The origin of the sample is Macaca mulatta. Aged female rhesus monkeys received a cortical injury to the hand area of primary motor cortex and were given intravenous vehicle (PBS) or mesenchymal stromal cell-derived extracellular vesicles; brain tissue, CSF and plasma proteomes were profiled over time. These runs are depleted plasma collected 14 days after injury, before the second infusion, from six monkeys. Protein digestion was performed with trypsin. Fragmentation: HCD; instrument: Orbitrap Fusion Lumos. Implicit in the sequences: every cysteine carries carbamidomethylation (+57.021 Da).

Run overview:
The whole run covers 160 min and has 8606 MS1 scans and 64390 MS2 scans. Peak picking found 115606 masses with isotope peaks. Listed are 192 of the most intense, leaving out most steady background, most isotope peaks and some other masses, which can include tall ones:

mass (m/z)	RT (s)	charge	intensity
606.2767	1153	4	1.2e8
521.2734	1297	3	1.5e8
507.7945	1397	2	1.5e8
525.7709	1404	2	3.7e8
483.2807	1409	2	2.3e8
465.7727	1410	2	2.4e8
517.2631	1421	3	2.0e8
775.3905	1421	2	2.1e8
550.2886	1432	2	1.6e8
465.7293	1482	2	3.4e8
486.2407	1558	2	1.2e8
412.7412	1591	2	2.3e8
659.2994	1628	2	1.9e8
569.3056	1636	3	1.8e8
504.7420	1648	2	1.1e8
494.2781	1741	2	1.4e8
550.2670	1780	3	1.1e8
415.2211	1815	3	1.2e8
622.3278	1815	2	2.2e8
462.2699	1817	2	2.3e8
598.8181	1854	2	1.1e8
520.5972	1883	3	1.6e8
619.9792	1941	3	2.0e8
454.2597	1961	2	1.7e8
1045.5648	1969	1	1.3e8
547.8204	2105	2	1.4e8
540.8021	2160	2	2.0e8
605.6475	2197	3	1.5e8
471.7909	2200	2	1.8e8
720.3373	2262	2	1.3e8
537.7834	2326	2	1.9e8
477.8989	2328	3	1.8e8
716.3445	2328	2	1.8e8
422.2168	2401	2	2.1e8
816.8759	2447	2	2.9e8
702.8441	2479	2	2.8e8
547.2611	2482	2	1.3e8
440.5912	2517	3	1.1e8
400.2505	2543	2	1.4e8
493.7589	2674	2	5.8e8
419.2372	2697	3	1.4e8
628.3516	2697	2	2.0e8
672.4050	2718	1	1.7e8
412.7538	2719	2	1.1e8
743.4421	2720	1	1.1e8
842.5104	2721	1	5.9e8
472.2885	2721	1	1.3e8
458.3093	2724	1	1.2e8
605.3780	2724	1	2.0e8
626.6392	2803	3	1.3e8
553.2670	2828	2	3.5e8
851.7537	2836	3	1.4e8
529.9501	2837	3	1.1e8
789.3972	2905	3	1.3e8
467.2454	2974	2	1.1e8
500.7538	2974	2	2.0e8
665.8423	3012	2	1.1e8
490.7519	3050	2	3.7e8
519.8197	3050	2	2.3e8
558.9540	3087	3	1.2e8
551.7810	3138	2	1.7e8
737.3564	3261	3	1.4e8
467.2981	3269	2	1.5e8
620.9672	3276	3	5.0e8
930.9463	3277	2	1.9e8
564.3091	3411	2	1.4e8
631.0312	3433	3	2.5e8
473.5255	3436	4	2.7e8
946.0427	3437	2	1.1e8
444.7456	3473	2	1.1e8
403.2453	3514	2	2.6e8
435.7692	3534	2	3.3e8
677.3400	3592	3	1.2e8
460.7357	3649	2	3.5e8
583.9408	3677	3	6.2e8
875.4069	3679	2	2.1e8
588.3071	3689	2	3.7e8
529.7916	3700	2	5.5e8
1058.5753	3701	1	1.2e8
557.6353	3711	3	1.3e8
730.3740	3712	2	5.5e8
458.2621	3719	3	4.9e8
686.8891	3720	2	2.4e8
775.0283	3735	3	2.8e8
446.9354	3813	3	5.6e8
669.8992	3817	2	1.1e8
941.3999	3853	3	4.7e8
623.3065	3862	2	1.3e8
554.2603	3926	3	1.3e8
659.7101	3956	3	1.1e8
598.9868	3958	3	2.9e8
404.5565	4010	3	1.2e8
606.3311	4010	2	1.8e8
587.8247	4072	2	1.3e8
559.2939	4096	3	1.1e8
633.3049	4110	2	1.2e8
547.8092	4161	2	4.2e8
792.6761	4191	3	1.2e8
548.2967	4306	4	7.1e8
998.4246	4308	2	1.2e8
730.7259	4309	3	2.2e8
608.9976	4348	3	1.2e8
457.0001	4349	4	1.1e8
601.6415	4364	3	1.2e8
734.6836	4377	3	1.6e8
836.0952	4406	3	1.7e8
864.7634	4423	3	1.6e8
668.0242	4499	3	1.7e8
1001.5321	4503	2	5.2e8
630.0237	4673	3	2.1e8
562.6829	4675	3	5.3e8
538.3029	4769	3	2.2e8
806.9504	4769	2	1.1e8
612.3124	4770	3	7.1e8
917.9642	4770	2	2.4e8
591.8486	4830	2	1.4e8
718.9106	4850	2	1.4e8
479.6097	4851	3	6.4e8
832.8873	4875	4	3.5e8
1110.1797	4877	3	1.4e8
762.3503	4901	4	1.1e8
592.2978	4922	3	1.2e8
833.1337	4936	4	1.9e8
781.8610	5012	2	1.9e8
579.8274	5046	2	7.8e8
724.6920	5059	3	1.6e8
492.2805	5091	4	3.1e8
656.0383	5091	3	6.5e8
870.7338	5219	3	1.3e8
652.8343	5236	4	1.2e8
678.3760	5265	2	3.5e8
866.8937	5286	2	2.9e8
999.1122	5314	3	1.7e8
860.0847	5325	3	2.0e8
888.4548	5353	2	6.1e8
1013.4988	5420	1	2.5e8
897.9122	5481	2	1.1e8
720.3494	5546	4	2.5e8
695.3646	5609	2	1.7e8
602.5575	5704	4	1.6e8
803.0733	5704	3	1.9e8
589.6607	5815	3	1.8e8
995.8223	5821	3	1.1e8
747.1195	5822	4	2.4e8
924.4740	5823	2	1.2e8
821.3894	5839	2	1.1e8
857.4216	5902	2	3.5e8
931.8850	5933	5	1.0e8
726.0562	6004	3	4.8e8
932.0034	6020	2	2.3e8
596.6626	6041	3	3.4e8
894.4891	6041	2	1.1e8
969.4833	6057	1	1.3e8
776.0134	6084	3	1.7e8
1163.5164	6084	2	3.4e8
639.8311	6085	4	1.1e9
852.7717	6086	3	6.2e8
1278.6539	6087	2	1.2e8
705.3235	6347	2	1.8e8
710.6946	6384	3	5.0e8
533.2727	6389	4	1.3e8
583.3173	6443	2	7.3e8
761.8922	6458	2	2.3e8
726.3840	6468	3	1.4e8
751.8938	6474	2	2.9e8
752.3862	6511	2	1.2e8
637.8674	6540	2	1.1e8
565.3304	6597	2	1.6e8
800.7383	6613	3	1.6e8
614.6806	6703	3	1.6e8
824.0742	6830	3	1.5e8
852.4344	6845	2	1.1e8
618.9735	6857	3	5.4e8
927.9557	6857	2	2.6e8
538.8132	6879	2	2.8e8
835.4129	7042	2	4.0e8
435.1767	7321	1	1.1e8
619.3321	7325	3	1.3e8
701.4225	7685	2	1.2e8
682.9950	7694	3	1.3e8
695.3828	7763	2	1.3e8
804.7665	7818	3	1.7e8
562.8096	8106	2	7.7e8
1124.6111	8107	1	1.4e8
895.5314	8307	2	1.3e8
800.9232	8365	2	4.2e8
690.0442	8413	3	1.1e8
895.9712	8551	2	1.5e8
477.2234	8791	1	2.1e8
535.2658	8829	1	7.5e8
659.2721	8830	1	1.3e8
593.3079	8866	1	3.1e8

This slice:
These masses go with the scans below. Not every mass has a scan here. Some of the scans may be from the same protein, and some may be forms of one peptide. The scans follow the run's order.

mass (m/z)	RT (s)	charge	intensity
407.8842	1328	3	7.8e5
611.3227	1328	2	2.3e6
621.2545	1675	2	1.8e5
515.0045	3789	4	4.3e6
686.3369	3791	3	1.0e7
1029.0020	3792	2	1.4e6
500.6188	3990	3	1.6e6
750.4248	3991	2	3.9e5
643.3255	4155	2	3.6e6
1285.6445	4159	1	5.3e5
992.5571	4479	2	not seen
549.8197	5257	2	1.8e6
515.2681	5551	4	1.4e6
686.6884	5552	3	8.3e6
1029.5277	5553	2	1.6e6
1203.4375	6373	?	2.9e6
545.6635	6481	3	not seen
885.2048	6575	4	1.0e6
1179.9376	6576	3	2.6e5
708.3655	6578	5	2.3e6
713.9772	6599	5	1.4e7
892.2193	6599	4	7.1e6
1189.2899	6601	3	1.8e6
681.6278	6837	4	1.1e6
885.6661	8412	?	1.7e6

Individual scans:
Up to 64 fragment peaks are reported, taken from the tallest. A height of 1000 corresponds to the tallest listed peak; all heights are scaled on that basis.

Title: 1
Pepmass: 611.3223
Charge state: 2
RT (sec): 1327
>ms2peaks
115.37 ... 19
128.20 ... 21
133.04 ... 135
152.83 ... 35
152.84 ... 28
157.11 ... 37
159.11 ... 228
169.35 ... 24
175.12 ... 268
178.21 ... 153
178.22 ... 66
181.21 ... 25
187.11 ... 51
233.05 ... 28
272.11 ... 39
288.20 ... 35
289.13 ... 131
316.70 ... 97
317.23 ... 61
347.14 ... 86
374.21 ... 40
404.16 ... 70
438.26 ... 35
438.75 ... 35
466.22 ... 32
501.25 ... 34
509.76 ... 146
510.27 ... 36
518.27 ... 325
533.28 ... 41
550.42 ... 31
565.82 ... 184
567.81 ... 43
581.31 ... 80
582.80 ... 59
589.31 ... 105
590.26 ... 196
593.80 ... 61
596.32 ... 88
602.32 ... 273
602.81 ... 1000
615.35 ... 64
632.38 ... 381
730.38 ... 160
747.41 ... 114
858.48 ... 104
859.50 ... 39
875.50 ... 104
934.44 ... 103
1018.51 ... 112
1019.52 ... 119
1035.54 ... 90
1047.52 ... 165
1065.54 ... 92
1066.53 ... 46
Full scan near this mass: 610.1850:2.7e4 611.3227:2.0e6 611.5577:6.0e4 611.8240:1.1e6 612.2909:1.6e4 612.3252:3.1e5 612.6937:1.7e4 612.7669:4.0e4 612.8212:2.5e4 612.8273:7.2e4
Peak assignments:
* 175.12 = y1
* 288.20 = y2
* 632.38 = y5
* 316.70 = y5^2
* 747.41 = y6
* 374.21 = y6^2
* 875.50 = y7
* 438.26 = y7^2
* 1035.54 = y8
* 518.27 = y8^2
* 567.81 = y9^2
* 187.11 = b2
* 347.14 = b3
* 590.26 = b5
* 934.44 = b8
* 1047.52 = b9
* 157.11 = y1-H2O
* 615.35 = y5-NH3
* 730.38 = y6-NH3
* 858.48 = y7-NH3
* 1018.51 = y8-NH3
* 509.76 = y8-NH3^2
* 159.11 = a2
* 602.32 = p-H2O^2
* 602.81 = p-NH3^2
* 289.13 = CK internal
* 404.16 = CKD internal
* 133.04 = C(cam) immonium
Match: SVCKDSTRIR [high]

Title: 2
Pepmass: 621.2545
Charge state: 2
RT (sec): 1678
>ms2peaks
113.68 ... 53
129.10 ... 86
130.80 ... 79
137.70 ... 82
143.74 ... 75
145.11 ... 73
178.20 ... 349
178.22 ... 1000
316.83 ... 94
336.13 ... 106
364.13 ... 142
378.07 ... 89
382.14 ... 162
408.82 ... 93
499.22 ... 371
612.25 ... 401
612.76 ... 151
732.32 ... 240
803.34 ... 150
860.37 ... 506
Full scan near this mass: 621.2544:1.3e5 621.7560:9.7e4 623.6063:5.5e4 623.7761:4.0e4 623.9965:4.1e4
Peak assignments:
* 732.32 = y5
* 803.34 = y6
* 860.37 = y7
* 499.22 = y8^2
* 382.14 = b3
* 364.13 = b3-H2O
* 612.25 = p-H2O^2
Match: EDHGAYFSCR [fairly high]

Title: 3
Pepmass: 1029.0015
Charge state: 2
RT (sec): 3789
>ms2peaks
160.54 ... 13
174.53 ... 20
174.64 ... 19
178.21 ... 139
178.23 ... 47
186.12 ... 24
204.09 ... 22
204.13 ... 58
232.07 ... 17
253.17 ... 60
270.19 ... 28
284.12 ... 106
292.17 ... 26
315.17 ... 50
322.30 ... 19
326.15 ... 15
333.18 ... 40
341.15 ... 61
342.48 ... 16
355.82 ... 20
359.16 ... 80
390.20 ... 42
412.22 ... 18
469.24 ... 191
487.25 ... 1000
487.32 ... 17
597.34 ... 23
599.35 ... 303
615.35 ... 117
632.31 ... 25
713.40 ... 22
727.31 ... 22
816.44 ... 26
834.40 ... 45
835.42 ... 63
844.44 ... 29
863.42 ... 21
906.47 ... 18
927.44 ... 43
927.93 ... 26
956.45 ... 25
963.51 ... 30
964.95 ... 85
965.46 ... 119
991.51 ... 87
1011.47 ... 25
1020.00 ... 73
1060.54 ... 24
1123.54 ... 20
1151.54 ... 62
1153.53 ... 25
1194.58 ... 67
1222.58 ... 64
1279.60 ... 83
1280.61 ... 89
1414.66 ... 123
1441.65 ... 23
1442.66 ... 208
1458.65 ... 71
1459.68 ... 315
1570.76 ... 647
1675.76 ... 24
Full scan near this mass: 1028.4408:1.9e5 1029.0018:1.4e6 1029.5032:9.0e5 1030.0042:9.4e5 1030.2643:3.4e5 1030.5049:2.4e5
Peak assignments:
* 204.13 = y2
* 333.18 = y3
* 390.20 = y4
* 487.25 = y5
* 615.35 = y6
* 835.42 = y8
* 906.47 = y9
* 1458.65 = y13
* 270.19 = b2
* 599.35 = b5
* 844.44 = b7
* 991.51 = b8
* 1151.54 = b9
* 1222.58 = b10
* 1279.60 = b11
* 1442.66 = b12
* 1570.76 = b13
* 834.40 = b14^2
* 927.44 = b16^2
* 186.12 = y2-H2O
* 315.17 = y3-H2O
* 469.24 = y5-H2O
* 597.34 = y6-H2O
* 253.17 = b2-NH3
* 816.44 = a7
* 963.51 = a8
* 1123.54 = a9
* 1194.58 = a10
* 1414.66 = a12
* 1020.00 = p-H2O^2
* 232.07 = CA internal
* 284.12 = PGE internal
* 292.17 = YK internal
* 341.15 = PGEG internal
* 412.22 = KPGE internal
* 1280.61 = b11+i
Match: IRITDNMFCAGYKPGEGK [high]

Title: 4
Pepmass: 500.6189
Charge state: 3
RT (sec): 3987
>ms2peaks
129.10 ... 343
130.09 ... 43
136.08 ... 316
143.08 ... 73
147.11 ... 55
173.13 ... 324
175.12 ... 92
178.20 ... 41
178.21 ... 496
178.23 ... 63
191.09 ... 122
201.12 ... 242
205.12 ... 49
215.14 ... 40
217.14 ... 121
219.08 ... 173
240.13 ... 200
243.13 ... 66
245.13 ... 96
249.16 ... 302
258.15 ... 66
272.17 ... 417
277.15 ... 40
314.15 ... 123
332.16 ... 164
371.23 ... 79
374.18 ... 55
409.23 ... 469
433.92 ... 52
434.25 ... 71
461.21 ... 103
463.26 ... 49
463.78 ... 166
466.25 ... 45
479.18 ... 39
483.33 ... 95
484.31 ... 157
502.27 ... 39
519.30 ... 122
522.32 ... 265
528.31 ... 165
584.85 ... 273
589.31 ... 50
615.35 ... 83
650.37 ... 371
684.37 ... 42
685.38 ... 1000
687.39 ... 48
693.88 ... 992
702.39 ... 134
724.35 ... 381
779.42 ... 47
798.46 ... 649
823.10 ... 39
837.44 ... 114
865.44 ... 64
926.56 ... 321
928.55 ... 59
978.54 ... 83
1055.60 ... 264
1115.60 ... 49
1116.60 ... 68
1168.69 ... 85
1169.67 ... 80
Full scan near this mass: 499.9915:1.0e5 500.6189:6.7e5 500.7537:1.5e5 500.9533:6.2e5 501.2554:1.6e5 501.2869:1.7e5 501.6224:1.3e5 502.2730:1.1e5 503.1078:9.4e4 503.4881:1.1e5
Peak assignments:
* 175.12 = y1
* 272.17 = y2
* 409.23 = y3
* 205.12 = y3^2
* 522.32 = y4
* 685.38 = y5
* 798.46 = y6
* 926.56 = y7
* 463.78 = y7^2
* 1055.60 = y8
* 528.31 = y8^2
* 1168.69 = y9
* 584.85 = y9^2
* 650.37 = y10^2
* 433.92 = y10^3
* 693.88 = y11^2
* 201.12 = b2
* 332.16 = b3
* 702.39 = b6
* 978.54 = b8
* 519.30 = y8-H2O^2
* 314.15 = b3-H2O
* 684.37 = b6-H2O
* 173.13 = a2
* 191.09 = SM-CO internal
* 215.14 = LE-CO internal
* 217.14 = ML-CO internal
* 219.08 = SM internal
* 240.13 = EK-H2O internal
* 243.13 = LE internal
* 245.13 = ML internal
* 249.16 = IY-CO internal
* 258.15 = EK internal
* 277.15 = IY internal
* 371.23 = LEK internal
* 374.18 = MLE internal
* 461.21 = SMLE internal
* 484.31 = LEKI internal
* 502.27 = MLEK internal
* 136.08 = Y immonium
* 434.25 = y10^3+i
Match: ISMLEKIYIHPR [high]

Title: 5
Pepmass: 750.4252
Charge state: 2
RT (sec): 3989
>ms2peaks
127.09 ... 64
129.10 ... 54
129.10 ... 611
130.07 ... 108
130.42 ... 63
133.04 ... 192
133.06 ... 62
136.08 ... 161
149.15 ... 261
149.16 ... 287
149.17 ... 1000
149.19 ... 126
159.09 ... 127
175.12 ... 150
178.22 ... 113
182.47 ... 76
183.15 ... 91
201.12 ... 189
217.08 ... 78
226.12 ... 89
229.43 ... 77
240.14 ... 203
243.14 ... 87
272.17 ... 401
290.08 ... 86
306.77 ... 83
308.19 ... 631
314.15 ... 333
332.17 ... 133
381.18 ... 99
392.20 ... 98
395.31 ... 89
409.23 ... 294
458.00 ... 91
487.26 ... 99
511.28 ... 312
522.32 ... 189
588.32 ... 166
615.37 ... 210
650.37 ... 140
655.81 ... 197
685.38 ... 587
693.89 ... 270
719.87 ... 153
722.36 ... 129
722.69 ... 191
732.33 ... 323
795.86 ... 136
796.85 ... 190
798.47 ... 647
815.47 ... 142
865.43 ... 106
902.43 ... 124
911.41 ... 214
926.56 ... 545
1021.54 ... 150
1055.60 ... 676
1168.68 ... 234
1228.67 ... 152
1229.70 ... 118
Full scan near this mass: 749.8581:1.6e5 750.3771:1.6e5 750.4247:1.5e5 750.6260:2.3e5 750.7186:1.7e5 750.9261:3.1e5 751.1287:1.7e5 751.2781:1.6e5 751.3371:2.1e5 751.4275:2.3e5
The same neutral mass as scan 4, in a different charge state and at about the same time. Recurring here: scan 4's y4, y5, y6, y7, y8, y9, y10^2 and y11^2.
Peak assignments:
* 175.12 = y1
* 272.17 = y2
* 409.23 = y3
* 522.32 = y4
* 685.38 = y5
* 798.47 = y6
* 926.56 = y7
* 1055.60 = y8
* 1168.68 = y9
* 650.37 = y10^2
* 693.89 = y11^2
* 201.12 = b2
* 332.17 = b3
* 815.47 = b7
* 1228.67 = b10
* 392.20 = y3-NH3
* 314.15 = b3-H2O
* 136.08 = Y immonium
Match: ISMLEKIYIHPR [high]

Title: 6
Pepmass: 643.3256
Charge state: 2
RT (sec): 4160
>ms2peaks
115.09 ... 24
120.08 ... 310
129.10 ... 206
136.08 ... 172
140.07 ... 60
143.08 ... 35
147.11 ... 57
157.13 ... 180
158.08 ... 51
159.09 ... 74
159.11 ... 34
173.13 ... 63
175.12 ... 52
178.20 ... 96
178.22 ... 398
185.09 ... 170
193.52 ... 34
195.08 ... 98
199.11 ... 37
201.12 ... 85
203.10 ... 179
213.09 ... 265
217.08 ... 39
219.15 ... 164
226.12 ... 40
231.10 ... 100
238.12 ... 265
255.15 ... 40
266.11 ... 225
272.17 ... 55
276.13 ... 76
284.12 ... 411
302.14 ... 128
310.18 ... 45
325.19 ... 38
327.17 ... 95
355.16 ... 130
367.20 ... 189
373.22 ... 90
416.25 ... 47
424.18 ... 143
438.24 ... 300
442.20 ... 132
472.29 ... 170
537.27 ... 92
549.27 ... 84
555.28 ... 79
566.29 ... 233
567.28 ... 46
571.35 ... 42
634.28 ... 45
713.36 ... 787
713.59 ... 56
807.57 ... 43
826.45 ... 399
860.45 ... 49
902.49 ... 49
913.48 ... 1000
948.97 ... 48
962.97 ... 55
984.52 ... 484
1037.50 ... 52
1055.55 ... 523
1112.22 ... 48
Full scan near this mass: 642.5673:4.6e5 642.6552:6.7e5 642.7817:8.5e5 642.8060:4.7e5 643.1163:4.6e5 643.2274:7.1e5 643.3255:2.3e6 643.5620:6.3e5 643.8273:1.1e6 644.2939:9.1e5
Peak assignments:
* 147.11 = y1
* 310.18 = y2
* 367.20 = y3
* 438.24 = y4
* 566.29 = y5
* 713.36 = y6
* 826.45 = y7
* 913.48 = y8
* 984.52 = y9
* 1055.55 = y10
* 231.10 = b2
* 302.14 = b3
* 129.10 = y1-H2O
* 549.27 = y5-NH3
* 213.09 = b2-H2O
* 284.12 = b3-H2O
* 355.16 = b4-H2O
* 442.20 = b5-H2O
* 203.10 = a2
* 115.09 = AA-CO internal
* 143.08 = AA internal
* 173.13 = SL-CO internal
* 201.12 = SL internal
* 276.13 = FQ internal
* 120.08 = F immonium
* 136.08 = Y immonium
Match: ETAASLFQAGYK [high]

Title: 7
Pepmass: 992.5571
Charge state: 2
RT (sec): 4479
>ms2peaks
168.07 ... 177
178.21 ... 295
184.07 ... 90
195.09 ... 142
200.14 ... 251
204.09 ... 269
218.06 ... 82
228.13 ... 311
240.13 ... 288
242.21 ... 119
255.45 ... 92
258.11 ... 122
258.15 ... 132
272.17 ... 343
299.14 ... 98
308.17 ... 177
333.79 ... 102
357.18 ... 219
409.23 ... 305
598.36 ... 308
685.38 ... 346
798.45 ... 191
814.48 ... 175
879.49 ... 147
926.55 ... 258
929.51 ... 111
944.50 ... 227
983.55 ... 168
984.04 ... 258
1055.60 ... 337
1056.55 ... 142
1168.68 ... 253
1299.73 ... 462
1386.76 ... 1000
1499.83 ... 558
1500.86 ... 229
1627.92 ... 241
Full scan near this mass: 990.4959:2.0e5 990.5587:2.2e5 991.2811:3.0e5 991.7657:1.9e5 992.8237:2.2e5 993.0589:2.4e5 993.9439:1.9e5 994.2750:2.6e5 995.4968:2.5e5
Relative to scan 5, this peptide measures about 484.26 Da heavier. The peaks in common include scan 5's y2, y3, y6, y7, y8 and y9. Shifted by that mass: scan 5's b2 to 685.38 (b6 here), b7 to 1299.73 (b11 here).
Peak assignments:
* 272.17 = y2
* 409.23 = y3
* 798.45 = y6
* 926.55 = y7
* 1055.60 = y8
* 1168.68 = y9
* 1386.76 = y11
* 1499.83 = y12
* 1627.92 = y13
* 814.48 = y13^2
* 228.13 = b2
* 357.18 = b3
* 598.36 = b5
* 685.38 = b6
* 929.51 = b8
* 1299.73 = b11
* 200.14 = a2
* 983.55 = p-H2O^2
* 984.04 = p-NH3^2
* 240.13 = EK-H2O internal
* 258.15 = EK internal
Match: NIEKISMLEKIYIHPR [high]

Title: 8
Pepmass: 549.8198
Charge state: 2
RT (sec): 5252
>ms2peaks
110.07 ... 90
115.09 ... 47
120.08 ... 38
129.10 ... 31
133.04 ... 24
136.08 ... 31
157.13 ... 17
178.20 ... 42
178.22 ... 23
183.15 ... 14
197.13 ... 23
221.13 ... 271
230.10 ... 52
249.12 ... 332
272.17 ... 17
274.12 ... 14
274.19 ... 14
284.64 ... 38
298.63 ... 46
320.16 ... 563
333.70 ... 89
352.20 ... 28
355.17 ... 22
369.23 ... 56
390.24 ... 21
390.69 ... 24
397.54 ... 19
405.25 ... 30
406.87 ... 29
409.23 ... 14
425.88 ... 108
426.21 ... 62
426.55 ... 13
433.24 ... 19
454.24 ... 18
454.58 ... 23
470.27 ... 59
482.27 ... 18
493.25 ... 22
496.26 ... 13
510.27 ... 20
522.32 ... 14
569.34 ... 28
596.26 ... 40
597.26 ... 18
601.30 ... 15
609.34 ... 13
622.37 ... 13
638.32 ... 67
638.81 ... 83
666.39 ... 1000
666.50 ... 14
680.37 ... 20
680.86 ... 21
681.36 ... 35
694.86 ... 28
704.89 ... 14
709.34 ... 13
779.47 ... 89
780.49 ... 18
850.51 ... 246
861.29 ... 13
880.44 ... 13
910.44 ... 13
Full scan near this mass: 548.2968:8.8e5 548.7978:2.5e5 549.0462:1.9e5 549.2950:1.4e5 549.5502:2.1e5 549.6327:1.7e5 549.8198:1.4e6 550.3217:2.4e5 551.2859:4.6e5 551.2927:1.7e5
Peak assignments:
* 272.17 = y2
* 369.23 = y3
* 470.27 = y4
* 569.34 = y5
* 666.39 = y6
* 333.70 = y6^2
* 779.47 = y7
* 390.24 = y7^2
* 850.51 = y8
* 249.12 = b2
* 320.16 = b3
* 433.24 = b4
* 352.20 = y3-NH3
* 221.13 = a2
* 405.25 = a4
* 197.13 = PV internal
* 120.08 = F immonium
Match: TFALPVTPPR [high]

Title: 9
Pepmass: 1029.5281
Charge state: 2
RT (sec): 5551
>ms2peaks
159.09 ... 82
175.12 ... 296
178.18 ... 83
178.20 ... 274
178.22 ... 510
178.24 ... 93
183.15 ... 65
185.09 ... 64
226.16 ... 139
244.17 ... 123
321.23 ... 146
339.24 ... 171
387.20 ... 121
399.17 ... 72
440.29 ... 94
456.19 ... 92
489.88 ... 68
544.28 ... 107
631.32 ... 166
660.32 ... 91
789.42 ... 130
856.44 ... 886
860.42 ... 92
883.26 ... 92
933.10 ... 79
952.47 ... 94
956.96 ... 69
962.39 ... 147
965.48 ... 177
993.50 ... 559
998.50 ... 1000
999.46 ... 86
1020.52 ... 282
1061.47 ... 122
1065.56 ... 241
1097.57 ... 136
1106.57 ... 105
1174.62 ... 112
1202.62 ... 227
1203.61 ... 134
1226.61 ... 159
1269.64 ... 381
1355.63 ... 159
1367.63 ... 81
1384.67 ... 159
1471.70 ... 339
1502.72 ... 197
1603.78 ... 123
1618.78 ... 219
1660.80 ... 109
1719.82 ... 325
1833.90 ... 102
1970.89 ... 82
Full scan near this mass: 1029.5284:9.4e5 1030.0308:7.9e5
Peak assignments:
* 175.12 = y1
* 387.20 = y3
* 660.32 = y5
* 856.44 = y7
* 993.50 = y8
* 1106.57 = y9
* 1269.64 = y10
* 1384.67 = y11
* 1471.70 = y12
* 1618.78 = y13
* 1719.82 = y14
* 860.42 = y14^2
* 965.48 = y16^2
* 226.16 = b2
* 339.24 = b3
* 440.29 = b4
* 789.42 = b7
* 952.47 = b8
* 1065.56 = b9
* 1202.62 = b10
* 1367.63 = y11-NH3
* 956.96 = y16-NH3^2
* 321.23 = b3-H2O
* 1020.52 = p-H2O^2
Match: KPITFSDYIHPVCLPDR [high]

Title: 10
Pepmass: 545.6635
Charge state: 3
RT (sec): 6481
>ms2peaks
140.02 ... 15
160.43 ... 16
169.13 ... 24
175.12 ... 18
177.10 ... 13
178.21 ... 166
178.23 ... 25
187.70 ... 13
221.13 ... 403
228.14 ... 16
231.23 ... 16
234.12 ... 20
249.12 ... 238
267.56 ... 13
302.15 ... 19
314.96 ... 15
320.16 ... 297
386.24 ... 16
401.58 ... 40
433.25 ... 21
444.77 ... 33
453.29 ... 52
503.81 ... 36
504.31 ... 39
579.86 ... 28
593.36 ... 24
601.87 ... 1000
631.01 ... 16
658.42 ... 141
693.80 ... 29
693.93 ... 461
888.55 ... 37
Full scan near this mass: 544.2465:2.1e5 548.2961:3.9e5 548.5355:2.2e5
Relative to scan 8, the neutral mass is about 536.34 Da heavier. Shared peaks include scan 8's b2, b3 and b4. Moved by the same mass, divided by the ion's charge: scan 8's y6^2 to 601.87 (y11^2 here), y7^2 to 658.42 (y12^2 here).
Peak assignments:
* 175.12 = y1
* 453.29 = y8^2
* 503.81 = y9^2
* 601.87 = y11^2
* 658.42 = y12^2
* 693.93 = y13^2
* 249.12 = b2
* 320.16 = b3
* 433.25 = b4
* 888.55 = y8-NH3
* 444.77 = y8-NH3^2
* 593.36 = y11-NH3^2
* 302.15 = b3-H2O
* 221.13 = a2
* 504.31 = y9^2+i
Match: TFALPVTPPRLVAPR [fairly high]

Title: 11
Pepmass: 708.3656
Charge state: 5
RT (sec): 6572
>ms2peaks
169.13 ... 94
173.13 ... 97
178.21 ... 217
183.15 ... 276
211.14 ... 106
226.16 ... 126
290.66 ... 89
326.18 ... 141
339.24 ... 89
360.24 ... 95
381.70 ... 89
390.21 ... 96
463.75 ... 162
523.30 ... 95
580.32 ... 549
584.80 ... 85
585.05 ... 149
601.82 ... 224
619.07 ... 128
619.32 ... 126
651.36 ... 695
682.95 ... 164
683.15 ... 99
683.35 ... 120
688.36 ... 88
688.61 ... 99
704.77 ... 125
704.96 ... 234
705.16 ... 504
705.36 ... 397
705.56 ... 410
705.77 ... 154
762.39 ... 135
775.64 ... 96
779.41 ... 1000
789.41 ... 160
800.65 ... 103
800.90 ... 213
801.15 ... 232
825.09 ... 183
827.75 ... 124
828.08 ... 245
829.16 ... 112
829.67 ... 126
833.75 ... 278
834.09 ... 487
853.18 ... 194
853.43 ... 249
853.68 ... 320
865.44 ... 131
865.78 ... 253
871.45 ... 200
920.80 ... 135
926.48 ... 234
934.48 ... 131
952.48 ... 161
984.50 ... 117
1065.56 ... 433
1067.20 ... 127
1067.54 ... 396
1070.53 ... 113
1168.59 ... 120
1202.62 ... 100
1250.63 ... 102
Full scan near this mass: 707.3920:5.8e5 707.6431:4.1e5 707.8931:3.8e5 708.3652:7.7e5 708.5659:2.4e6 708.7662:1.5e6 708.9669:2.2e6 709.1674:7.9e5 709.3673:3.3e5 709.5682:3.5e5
Against scan 9, this peptide measures about 1479.75 Da heavier. Shared peaks include scan 9's b2, b3, b7, b8, b9 and b10.
Peak assignments:
* 360.24 = y3
* 523.30 = y4
* 580.32 = y5
* 290.66 = y5^2
* 651.36 = y6
* 326.18 = y6^2
* 390.21 = y7^2
* 926.48 = y8
* 463.75 = y8^2
* 1070.53 = y19^2
* 1168.59 = y21^2
* 825.09 = y22^3
* 1067.20 = y28^3
* 226.16 = b2
* 339.24 = b3
* 789.41 = b7
* 952.48 = b8
* 1065.56 = b9
* 1202.62 = b10
* 601.82 = b10^2
* 833.75 = b22^3
* 871.45 = b23^3
* 762.39 = y7-NH3
* 381.70 = y7-NH3^2
* 704.77 = p-H2O^5
* 704.96 = p-NH3^5
* 183.15 = PI-CO internal
* 211.14 = PI internal
* 705.16 = p-NH3^5+i
* 705.36 = p-NH3^5+2i
* 705.56 = p-NH3^5+3i
* 834.09 = b22^3+i
* 1067.54 = y28^3+i
Match: KPITFSDYIHPVCLPDRETAASLFQAGYKGR [high]

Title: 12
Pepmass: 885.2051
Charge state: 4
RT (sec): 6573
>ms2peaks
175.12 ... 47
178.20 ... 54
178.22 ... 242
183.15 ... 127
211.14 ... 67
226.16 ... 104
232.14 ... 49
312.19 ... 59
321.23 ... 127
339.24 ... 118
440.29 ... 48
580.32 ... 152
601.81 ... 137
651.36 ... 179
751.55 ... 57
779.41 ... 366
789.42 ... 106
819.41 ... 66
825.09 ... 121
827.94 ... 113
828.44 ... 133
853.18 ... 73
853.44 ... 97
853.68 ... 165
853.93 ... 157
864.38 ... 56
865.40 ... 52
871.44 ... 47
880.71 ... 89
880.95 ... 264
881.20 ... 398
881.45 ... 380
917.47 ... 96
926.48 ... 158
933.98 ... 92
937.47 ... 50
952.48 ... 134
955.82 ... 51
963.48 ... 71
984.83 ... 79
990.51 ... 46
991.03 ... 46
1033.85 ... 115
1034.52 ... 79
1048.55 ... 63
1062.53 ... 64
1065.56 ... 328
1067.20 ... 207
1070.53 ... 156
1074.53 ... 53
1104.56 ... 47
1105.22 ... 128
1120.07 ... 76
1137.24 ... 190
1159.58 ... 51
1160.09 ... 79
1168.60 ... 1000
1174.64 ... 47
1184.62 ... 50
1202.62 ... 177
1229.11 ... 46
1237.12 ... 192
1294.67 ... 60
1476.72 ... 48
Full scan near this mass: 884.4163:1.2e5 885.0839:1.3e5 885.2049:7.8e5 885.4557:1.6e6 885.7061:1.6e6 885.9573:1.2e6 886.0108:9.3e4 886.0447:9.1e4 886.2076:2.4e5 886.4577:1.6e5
The same neutral mass as scan 11, in a different charge state and at about the same time. Shared peaks include scan 11's b10^2, y5, y6, y8, y19^2, y21^2, y22^3 and y28^3.
Peak assignments:
* 175.12 = y1
* 232.14 = y2
* 580.32 = y5
* 651.36 = y6
* 926.48 = y8
* 827.94 = y15^2
* 933.98 = y17^2
* 990.51 = y18^2
* 1070.53 = y19^2
* 1120.07 = y20^2
* 1168.60 = y21^2
* 1237.12 = y22^2
* 825.09 = y22^3
* 1067.20 = y28^3
* 1137.24 = y30^3
* 853.18 = y30^4
* 226.16 = b2
* 339.24 = b3
* 440.29 = b4
* 789.42 = b7
* 952.48 = b8
* 1065.56 = b9
* 1202.62 = b10
* 601.81 = b10^2
* 1160.09 = y21-NH3^2
* 321.23 = b3-H2O
* 1184.62 = b10-H2O
* 1174.64 = a10
* 880.71 = p-H2O^4
* 880.95 = p-NH3^4
* 183.15 = PI-CO internal
* 211.14 = PI internal
* 312.19 = PIT internal
* 828.44 = y15^2+i
* 853.44 = y30^4+i
* 881.20 = p-NH3^4+i
* 881.45 = p-NH3^4+2i
Match: KPITFSDYIHPVCLPDRETAASLFQAGYKGR [high]

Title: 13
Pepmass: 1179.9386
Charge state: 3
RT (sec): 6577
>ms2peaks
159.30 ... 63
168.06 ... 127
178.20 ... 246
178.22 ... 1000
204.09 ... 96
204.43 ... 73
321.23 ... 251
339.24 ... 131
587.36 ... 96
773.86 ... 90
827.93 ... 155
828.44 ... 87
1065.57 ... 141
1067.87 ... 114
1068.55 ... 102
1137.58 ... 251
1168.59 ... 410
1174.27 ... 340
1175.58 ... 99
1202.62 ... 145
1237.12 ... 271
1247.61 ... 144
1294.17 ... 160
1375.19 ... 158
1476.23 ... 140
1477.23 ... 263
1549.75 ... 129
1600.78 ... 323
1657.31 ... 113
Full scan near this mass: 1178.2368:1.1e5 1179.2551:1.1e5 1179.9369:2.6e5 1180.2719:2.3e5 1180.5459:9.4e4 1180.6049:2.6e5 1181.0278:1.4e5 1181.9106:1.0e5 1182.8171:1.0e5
The same neutral mass as scan 11, at another charge and at about the same time. Recurring here: scan 11's b3, b9, b10 and y21^2.
Peak assignments:
* 827.93 = y15^2
* 1168.59 = y21^2
* 1237.12 = y22^2
* 1375.19 = y24^2
* 1476.23 = y26^2
* 1549.75 = y27^2
* 339.24 = b3
* 587.36 = b5
* 1065.57 = b9
* 1202.62 = b10
* 321.23 = b3-H2O
* 1174.27 = p-NH3^3
Match: KPITFSDYIHPVCLPDRETAASLFQAGYKGR [low]

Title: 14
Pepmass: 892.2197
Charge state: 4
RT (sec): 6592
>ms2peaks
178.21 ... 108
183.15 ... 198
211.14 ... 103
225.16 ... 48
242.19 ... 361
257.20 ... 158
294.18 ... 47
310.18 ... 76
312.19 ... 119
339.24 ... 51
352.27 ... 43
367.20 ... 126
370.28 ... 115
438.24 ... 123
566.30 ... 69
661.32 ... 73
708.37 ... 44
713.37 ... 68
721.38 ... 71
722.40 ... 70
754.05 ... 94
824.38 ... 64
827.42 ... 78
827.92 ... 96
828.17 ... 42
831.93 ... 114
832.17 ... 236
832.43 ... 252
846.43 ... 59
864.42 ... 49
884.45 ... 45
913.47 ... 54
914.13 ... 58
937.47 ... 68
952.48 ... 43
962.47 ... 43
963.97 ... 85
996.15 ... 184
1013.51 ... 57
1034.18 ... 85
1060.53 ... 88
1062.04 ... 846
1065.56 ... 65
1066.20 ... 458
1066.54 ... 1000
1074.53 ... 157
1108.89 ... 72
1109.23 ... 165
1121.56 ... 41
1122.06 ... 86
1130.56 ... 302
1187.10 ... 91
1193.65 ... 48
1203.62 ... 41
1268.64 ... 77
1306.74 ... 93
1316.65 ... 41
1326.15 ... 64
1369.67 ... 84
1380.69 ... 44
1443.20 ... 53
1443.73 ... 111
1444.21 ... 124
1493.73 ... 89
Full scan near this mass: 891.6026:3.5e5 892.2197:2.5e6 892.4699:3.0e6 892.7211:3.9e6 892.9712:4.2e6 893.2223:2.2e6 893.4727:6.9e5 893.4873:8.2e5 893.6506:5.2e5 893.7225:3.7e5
Against scan 6, the neutral mass is about 2280.21 Da heavier. Shared peaks include scan 6's y2, y3, y4, y5 and y6.
Peak assignments:
* 310.18 = y2
* 367.20 = y3
* 438.24 = y4
* 566.30 = y5
* 713.37 = y6
* 721.38 = y13^2
* 827.42 = y15^2
* 963.97 = y17^2
* 1013.51 = y18^2
* 1062.04 = y19^2
* 708.37 = y19^3
* 1130.56 = y20^2
* 754.05 = y20^3
* 1187.10 = y21^2
* 1268.64 = y22^2
* 1326.15 = y23^2
* 1369.67 = y24^2
* 1443.20 = y25^2
* 962.47 = y25^3
* 1493.73 = y26^2
* 996.15 = y26^3
* 1066.20 = y28^3
* 1108.89 = y29^3
* 831.93 = y29^4
* 242.19 = b2
* 370.28 = b3
* 1193.65 = b10
* 1306.74 = b11
* 722.40 = b12^2
* 1121.56 = y20-H2O^2
* 1122.06 = y20-NH3^2
* 225.16 = b2-NH3
* 352.27 = b3-H2O
* 183.15 = PI-CO internal
* 211.14 = PI internal
* 257.20 = KK internal
* 294.18 = PIT-H2O internal
* 312.19 = PIT internal
* 339.24 = KPI internal
* 661.32 = PITFSD internal
* 827.92 = y15^2+i
* 832.17 = y29^4+i
* 832.43 = y29^4+2i
* 1066.54 = y28^3+i
* 1109.23 = y29^3+i
Match: LKKPITFSDYIHPVCLPDRETAASLFQAGYK [high]

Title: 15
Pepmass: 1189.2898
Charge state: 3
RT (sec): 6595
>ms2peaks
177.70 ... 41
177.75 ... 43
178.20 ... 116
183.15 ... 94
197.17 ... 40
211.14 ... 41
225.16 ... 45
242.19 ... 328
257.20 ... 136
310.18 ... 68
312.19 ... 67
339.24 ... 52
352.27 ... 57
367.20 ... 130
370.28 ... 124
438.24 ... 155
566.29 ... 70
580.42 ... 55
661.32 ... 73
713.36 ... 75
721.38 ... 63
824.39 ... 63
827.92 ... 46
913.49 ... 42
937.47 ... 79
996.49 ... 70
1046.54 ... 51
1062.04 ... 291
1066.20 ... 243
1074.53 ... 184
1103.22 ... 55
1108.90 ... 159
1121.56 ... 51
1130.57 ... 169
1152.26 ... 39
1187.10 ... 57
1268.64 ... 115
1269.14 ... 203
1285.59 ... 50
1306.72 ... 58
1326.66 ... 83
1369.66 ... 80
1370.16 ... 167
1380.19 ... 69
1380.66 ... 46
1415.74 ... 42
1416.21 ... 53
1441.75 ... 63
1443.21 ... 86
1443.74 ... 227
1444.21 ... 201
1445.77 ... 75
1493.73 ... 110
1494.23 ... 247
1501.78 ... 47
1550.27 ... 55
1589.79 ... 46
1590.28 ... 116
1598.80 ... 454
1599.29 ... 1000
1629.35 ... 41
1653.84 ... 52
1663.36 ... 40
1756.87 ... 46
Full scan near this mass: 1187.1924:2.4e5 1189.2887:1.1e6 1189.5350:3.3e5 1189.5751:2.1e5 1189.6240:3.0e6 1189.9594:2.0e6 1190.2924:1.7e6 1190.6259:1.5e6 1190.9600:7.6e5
Same neutral mass as scan 14, at another charge and at about the same time. Shared peaks include that scan's y20^2, y21^2, y22^2, y24^2, y25^2, y26^2, y28^3 and y29^3.
Peak assignments:
* 310.18 = y2
* 367.20 = y3
* 438.24 = y4
* 566.29 = y5
* 713.36 = y6
* 913.49 = y8
* 1441.75 = y13
* 721.38 = y13^2
* 1653.84 = y15
* 1062.04 = y19^2
* 1130.57 = y20^2
* 1187.10 = y21^2
* 1268.64 = y22^2
* 1369.66 = y24^2
* 1443.21 = y25^2
* 1493.73 = y26^2
* 1550.27 = y27^2
* 1598.80 = y28^2
* 1066.20 = y28^3
* 1108.90 = y29^3
* 242.19 = b2
* 370.28 = b3
* 580.42 = b5
* 1121.56 = y20-H2O^2
* 1589.79 = y28-H2O^2
* 1590.28 = y28-NH3^2
* 225.16 = b2-NH3
* 352.27 = b3-H2O
* 183.15 = PI-CO internal
* 211.14 = PI internal
* 257.20 = KK internal
* 312.19 = PIT internal
* 339.24 = KPI internal
* 661.32 = PITFSD internal
* 1269.14 = y22^2+i
* 1370.16 = y24^2+i
* 1494.23 = y26^2+i
* 1599.29 = y28^2+i
Match: LKKPITFSDYIHPVCLPDRETAASLFQAGYK [high]

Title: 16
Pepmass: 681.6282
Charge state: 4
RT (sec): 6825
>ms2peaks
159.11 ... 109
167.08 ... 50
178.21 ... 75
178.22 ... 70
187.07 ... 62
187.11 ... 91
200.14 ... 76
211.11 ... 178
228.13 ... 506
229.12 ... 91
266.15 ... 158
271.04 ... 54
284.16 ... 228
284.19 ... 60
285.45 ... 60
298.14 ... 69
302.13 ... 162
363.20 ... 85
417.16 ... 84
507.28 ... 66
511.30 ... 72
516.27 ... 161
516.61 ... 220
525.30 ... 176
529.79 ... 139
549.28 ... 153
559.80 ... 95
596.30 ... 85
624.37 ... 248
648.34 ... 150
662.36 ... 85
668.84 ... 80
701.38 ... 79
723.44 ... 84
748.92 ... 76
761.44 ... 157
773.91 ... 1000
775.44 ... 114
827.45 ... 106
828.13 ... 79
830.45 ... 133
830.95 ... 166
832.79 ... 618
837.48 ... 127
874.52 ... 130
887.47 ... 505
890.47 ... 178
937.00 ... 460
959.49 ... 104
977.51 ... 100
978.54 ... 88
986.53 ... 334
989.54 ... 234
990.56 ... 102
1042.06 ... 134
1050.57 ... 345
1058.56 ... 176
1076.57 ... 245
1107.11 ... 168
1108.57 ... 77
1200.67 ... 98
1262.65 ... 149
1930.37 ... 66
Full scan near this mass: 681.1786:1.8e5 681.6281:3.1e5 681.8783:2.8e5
Peak assignments:
* 363.20 = y3
* 668.84 = y11^2
* 773.91 = y13^2
* 516.27 = y13^3
* 830.45 = y14^2
* 887.47 = y15^2
* 937.00 = y16^2
* 986.53 = y17^2
* 1050.57 = y18^2
* 1107.11 = y19^2
* 832.79 = y22^3
* 228.13 = b2
* 624.37 = b6
* 1042.06 = y18-NH3^2
* 211.11 = b2-NH3
* 200.14 = a2
* 159.11 = SV-CO internal
* 187.11 = SV internal
* 229.12 = VE internal
* 266.15 = PSV-H2O internal
* 284.16 = PSV internal
* 525.30 = PSVLQ internal
* 516.61 = y13^3+i
* 830.95 = y14^2+i
Match: VQPSVLQVVNLPIVERSVCKDSTR [fairly high]

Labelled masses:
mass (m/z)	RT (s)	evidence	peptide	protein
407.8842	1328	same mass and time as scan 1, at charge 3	SVCKDSTRIR	Prothrombin (G7NDG8)
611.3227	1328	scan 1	SVCKDSTRIR	Prothrombin (G7NDG8)
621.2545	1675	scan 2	EDHGAYFSCR	ICAM3
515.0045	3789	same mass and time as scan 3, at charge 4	IRITDNMFCAGYKPGEGK	Prothrombin (G7NDG8)
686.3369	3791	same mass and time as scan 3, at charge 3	IRITDNMFCAGYKPGEGK	Prothrombin (G7NDG8)
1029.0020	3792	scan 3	IRITDNMFCAGYKPGEGK	Prothrombin (G7NDG8)
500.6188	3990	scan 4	ISMLEKIYIHPR	Prothrombin (G7NDG8)
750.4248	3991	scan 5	ISMLEKIYIHPR	Prothrombin (G7NDG8)
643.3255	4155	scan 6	ETAASLFQAGYK	Prothrombin (G7NDG8)
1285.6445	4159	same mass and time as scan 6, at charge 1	ETAASLFQAGYK	Prothrombin (G7NDG8)
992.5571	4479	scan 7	NIEKISMLEKIYIHPR	Prothrombin (G7NDG8)
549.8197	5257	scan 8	TFALPVTPPR	ICAM3
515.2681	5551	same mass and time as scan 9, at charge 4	KPITFSDYIHPVCLPDR	Prothrombin (G7NDG8)
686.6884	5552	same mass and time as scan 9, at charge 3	KPITFSDYIHPVCLPDR	Prothrombin (G7NDG8)
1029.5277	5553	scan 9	KPITFSDYIHPVCLPDR	Prothrombin (G7NDG8)
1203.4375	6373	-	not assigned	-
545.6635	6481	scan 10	TFALPVTPPRLVAPR	ICAM3
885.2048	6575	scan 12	KPITFSDYIHPVCLPDRETAASLFQAGYKGR	Prothrombin (G7NDG8)
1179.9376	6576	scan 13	KPITFSDYIHPVCLPDRETAASLFQAGYKGR (uncertain)	Prothrombin (G7NDG8), if the peptide is right
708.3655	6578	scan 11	KPITFSDYIHPVCLPDRETAASLFQAGYKGR	Prothrombin (G7NDG8)
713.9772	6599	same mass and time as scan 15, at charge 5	LKKPITFSDYIHPVCLPDRETAASLFQAGYK	Prothrombin (G7NDG8)
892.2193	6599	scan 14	LKKPITFSDYIHPVCLPDRETAASLFQAGYK	Prothrombin (G7NDG8)
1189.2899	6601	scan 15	LKKPITFSDYIHPVCLPDRETAASLFQAGYK	Prothrombin (G7NDG8)
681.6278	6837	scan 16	VQPSVLQVVNLPIVERSVCKDSTR	Prothrombin (G7NDG8)
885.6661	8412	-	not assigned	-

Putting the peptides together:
- Scans 1, 3, 4, 5, 6, 7, 9, 11, 12, 14, 15 and 16: 9 peptides of Prothrombin (EGK_06305, G7NDG8). These scans cover residues 435-450, 466-498 and 516-557 of its 620 residues. Scan 13 may belong here too.
- Scans 2, 8 and 10: 3 peptides of Intercellular adhesion molecule 3 (ICAM3, H9Z2L1). These scans cover residues 182-191 and 215-229 of its 541 residues.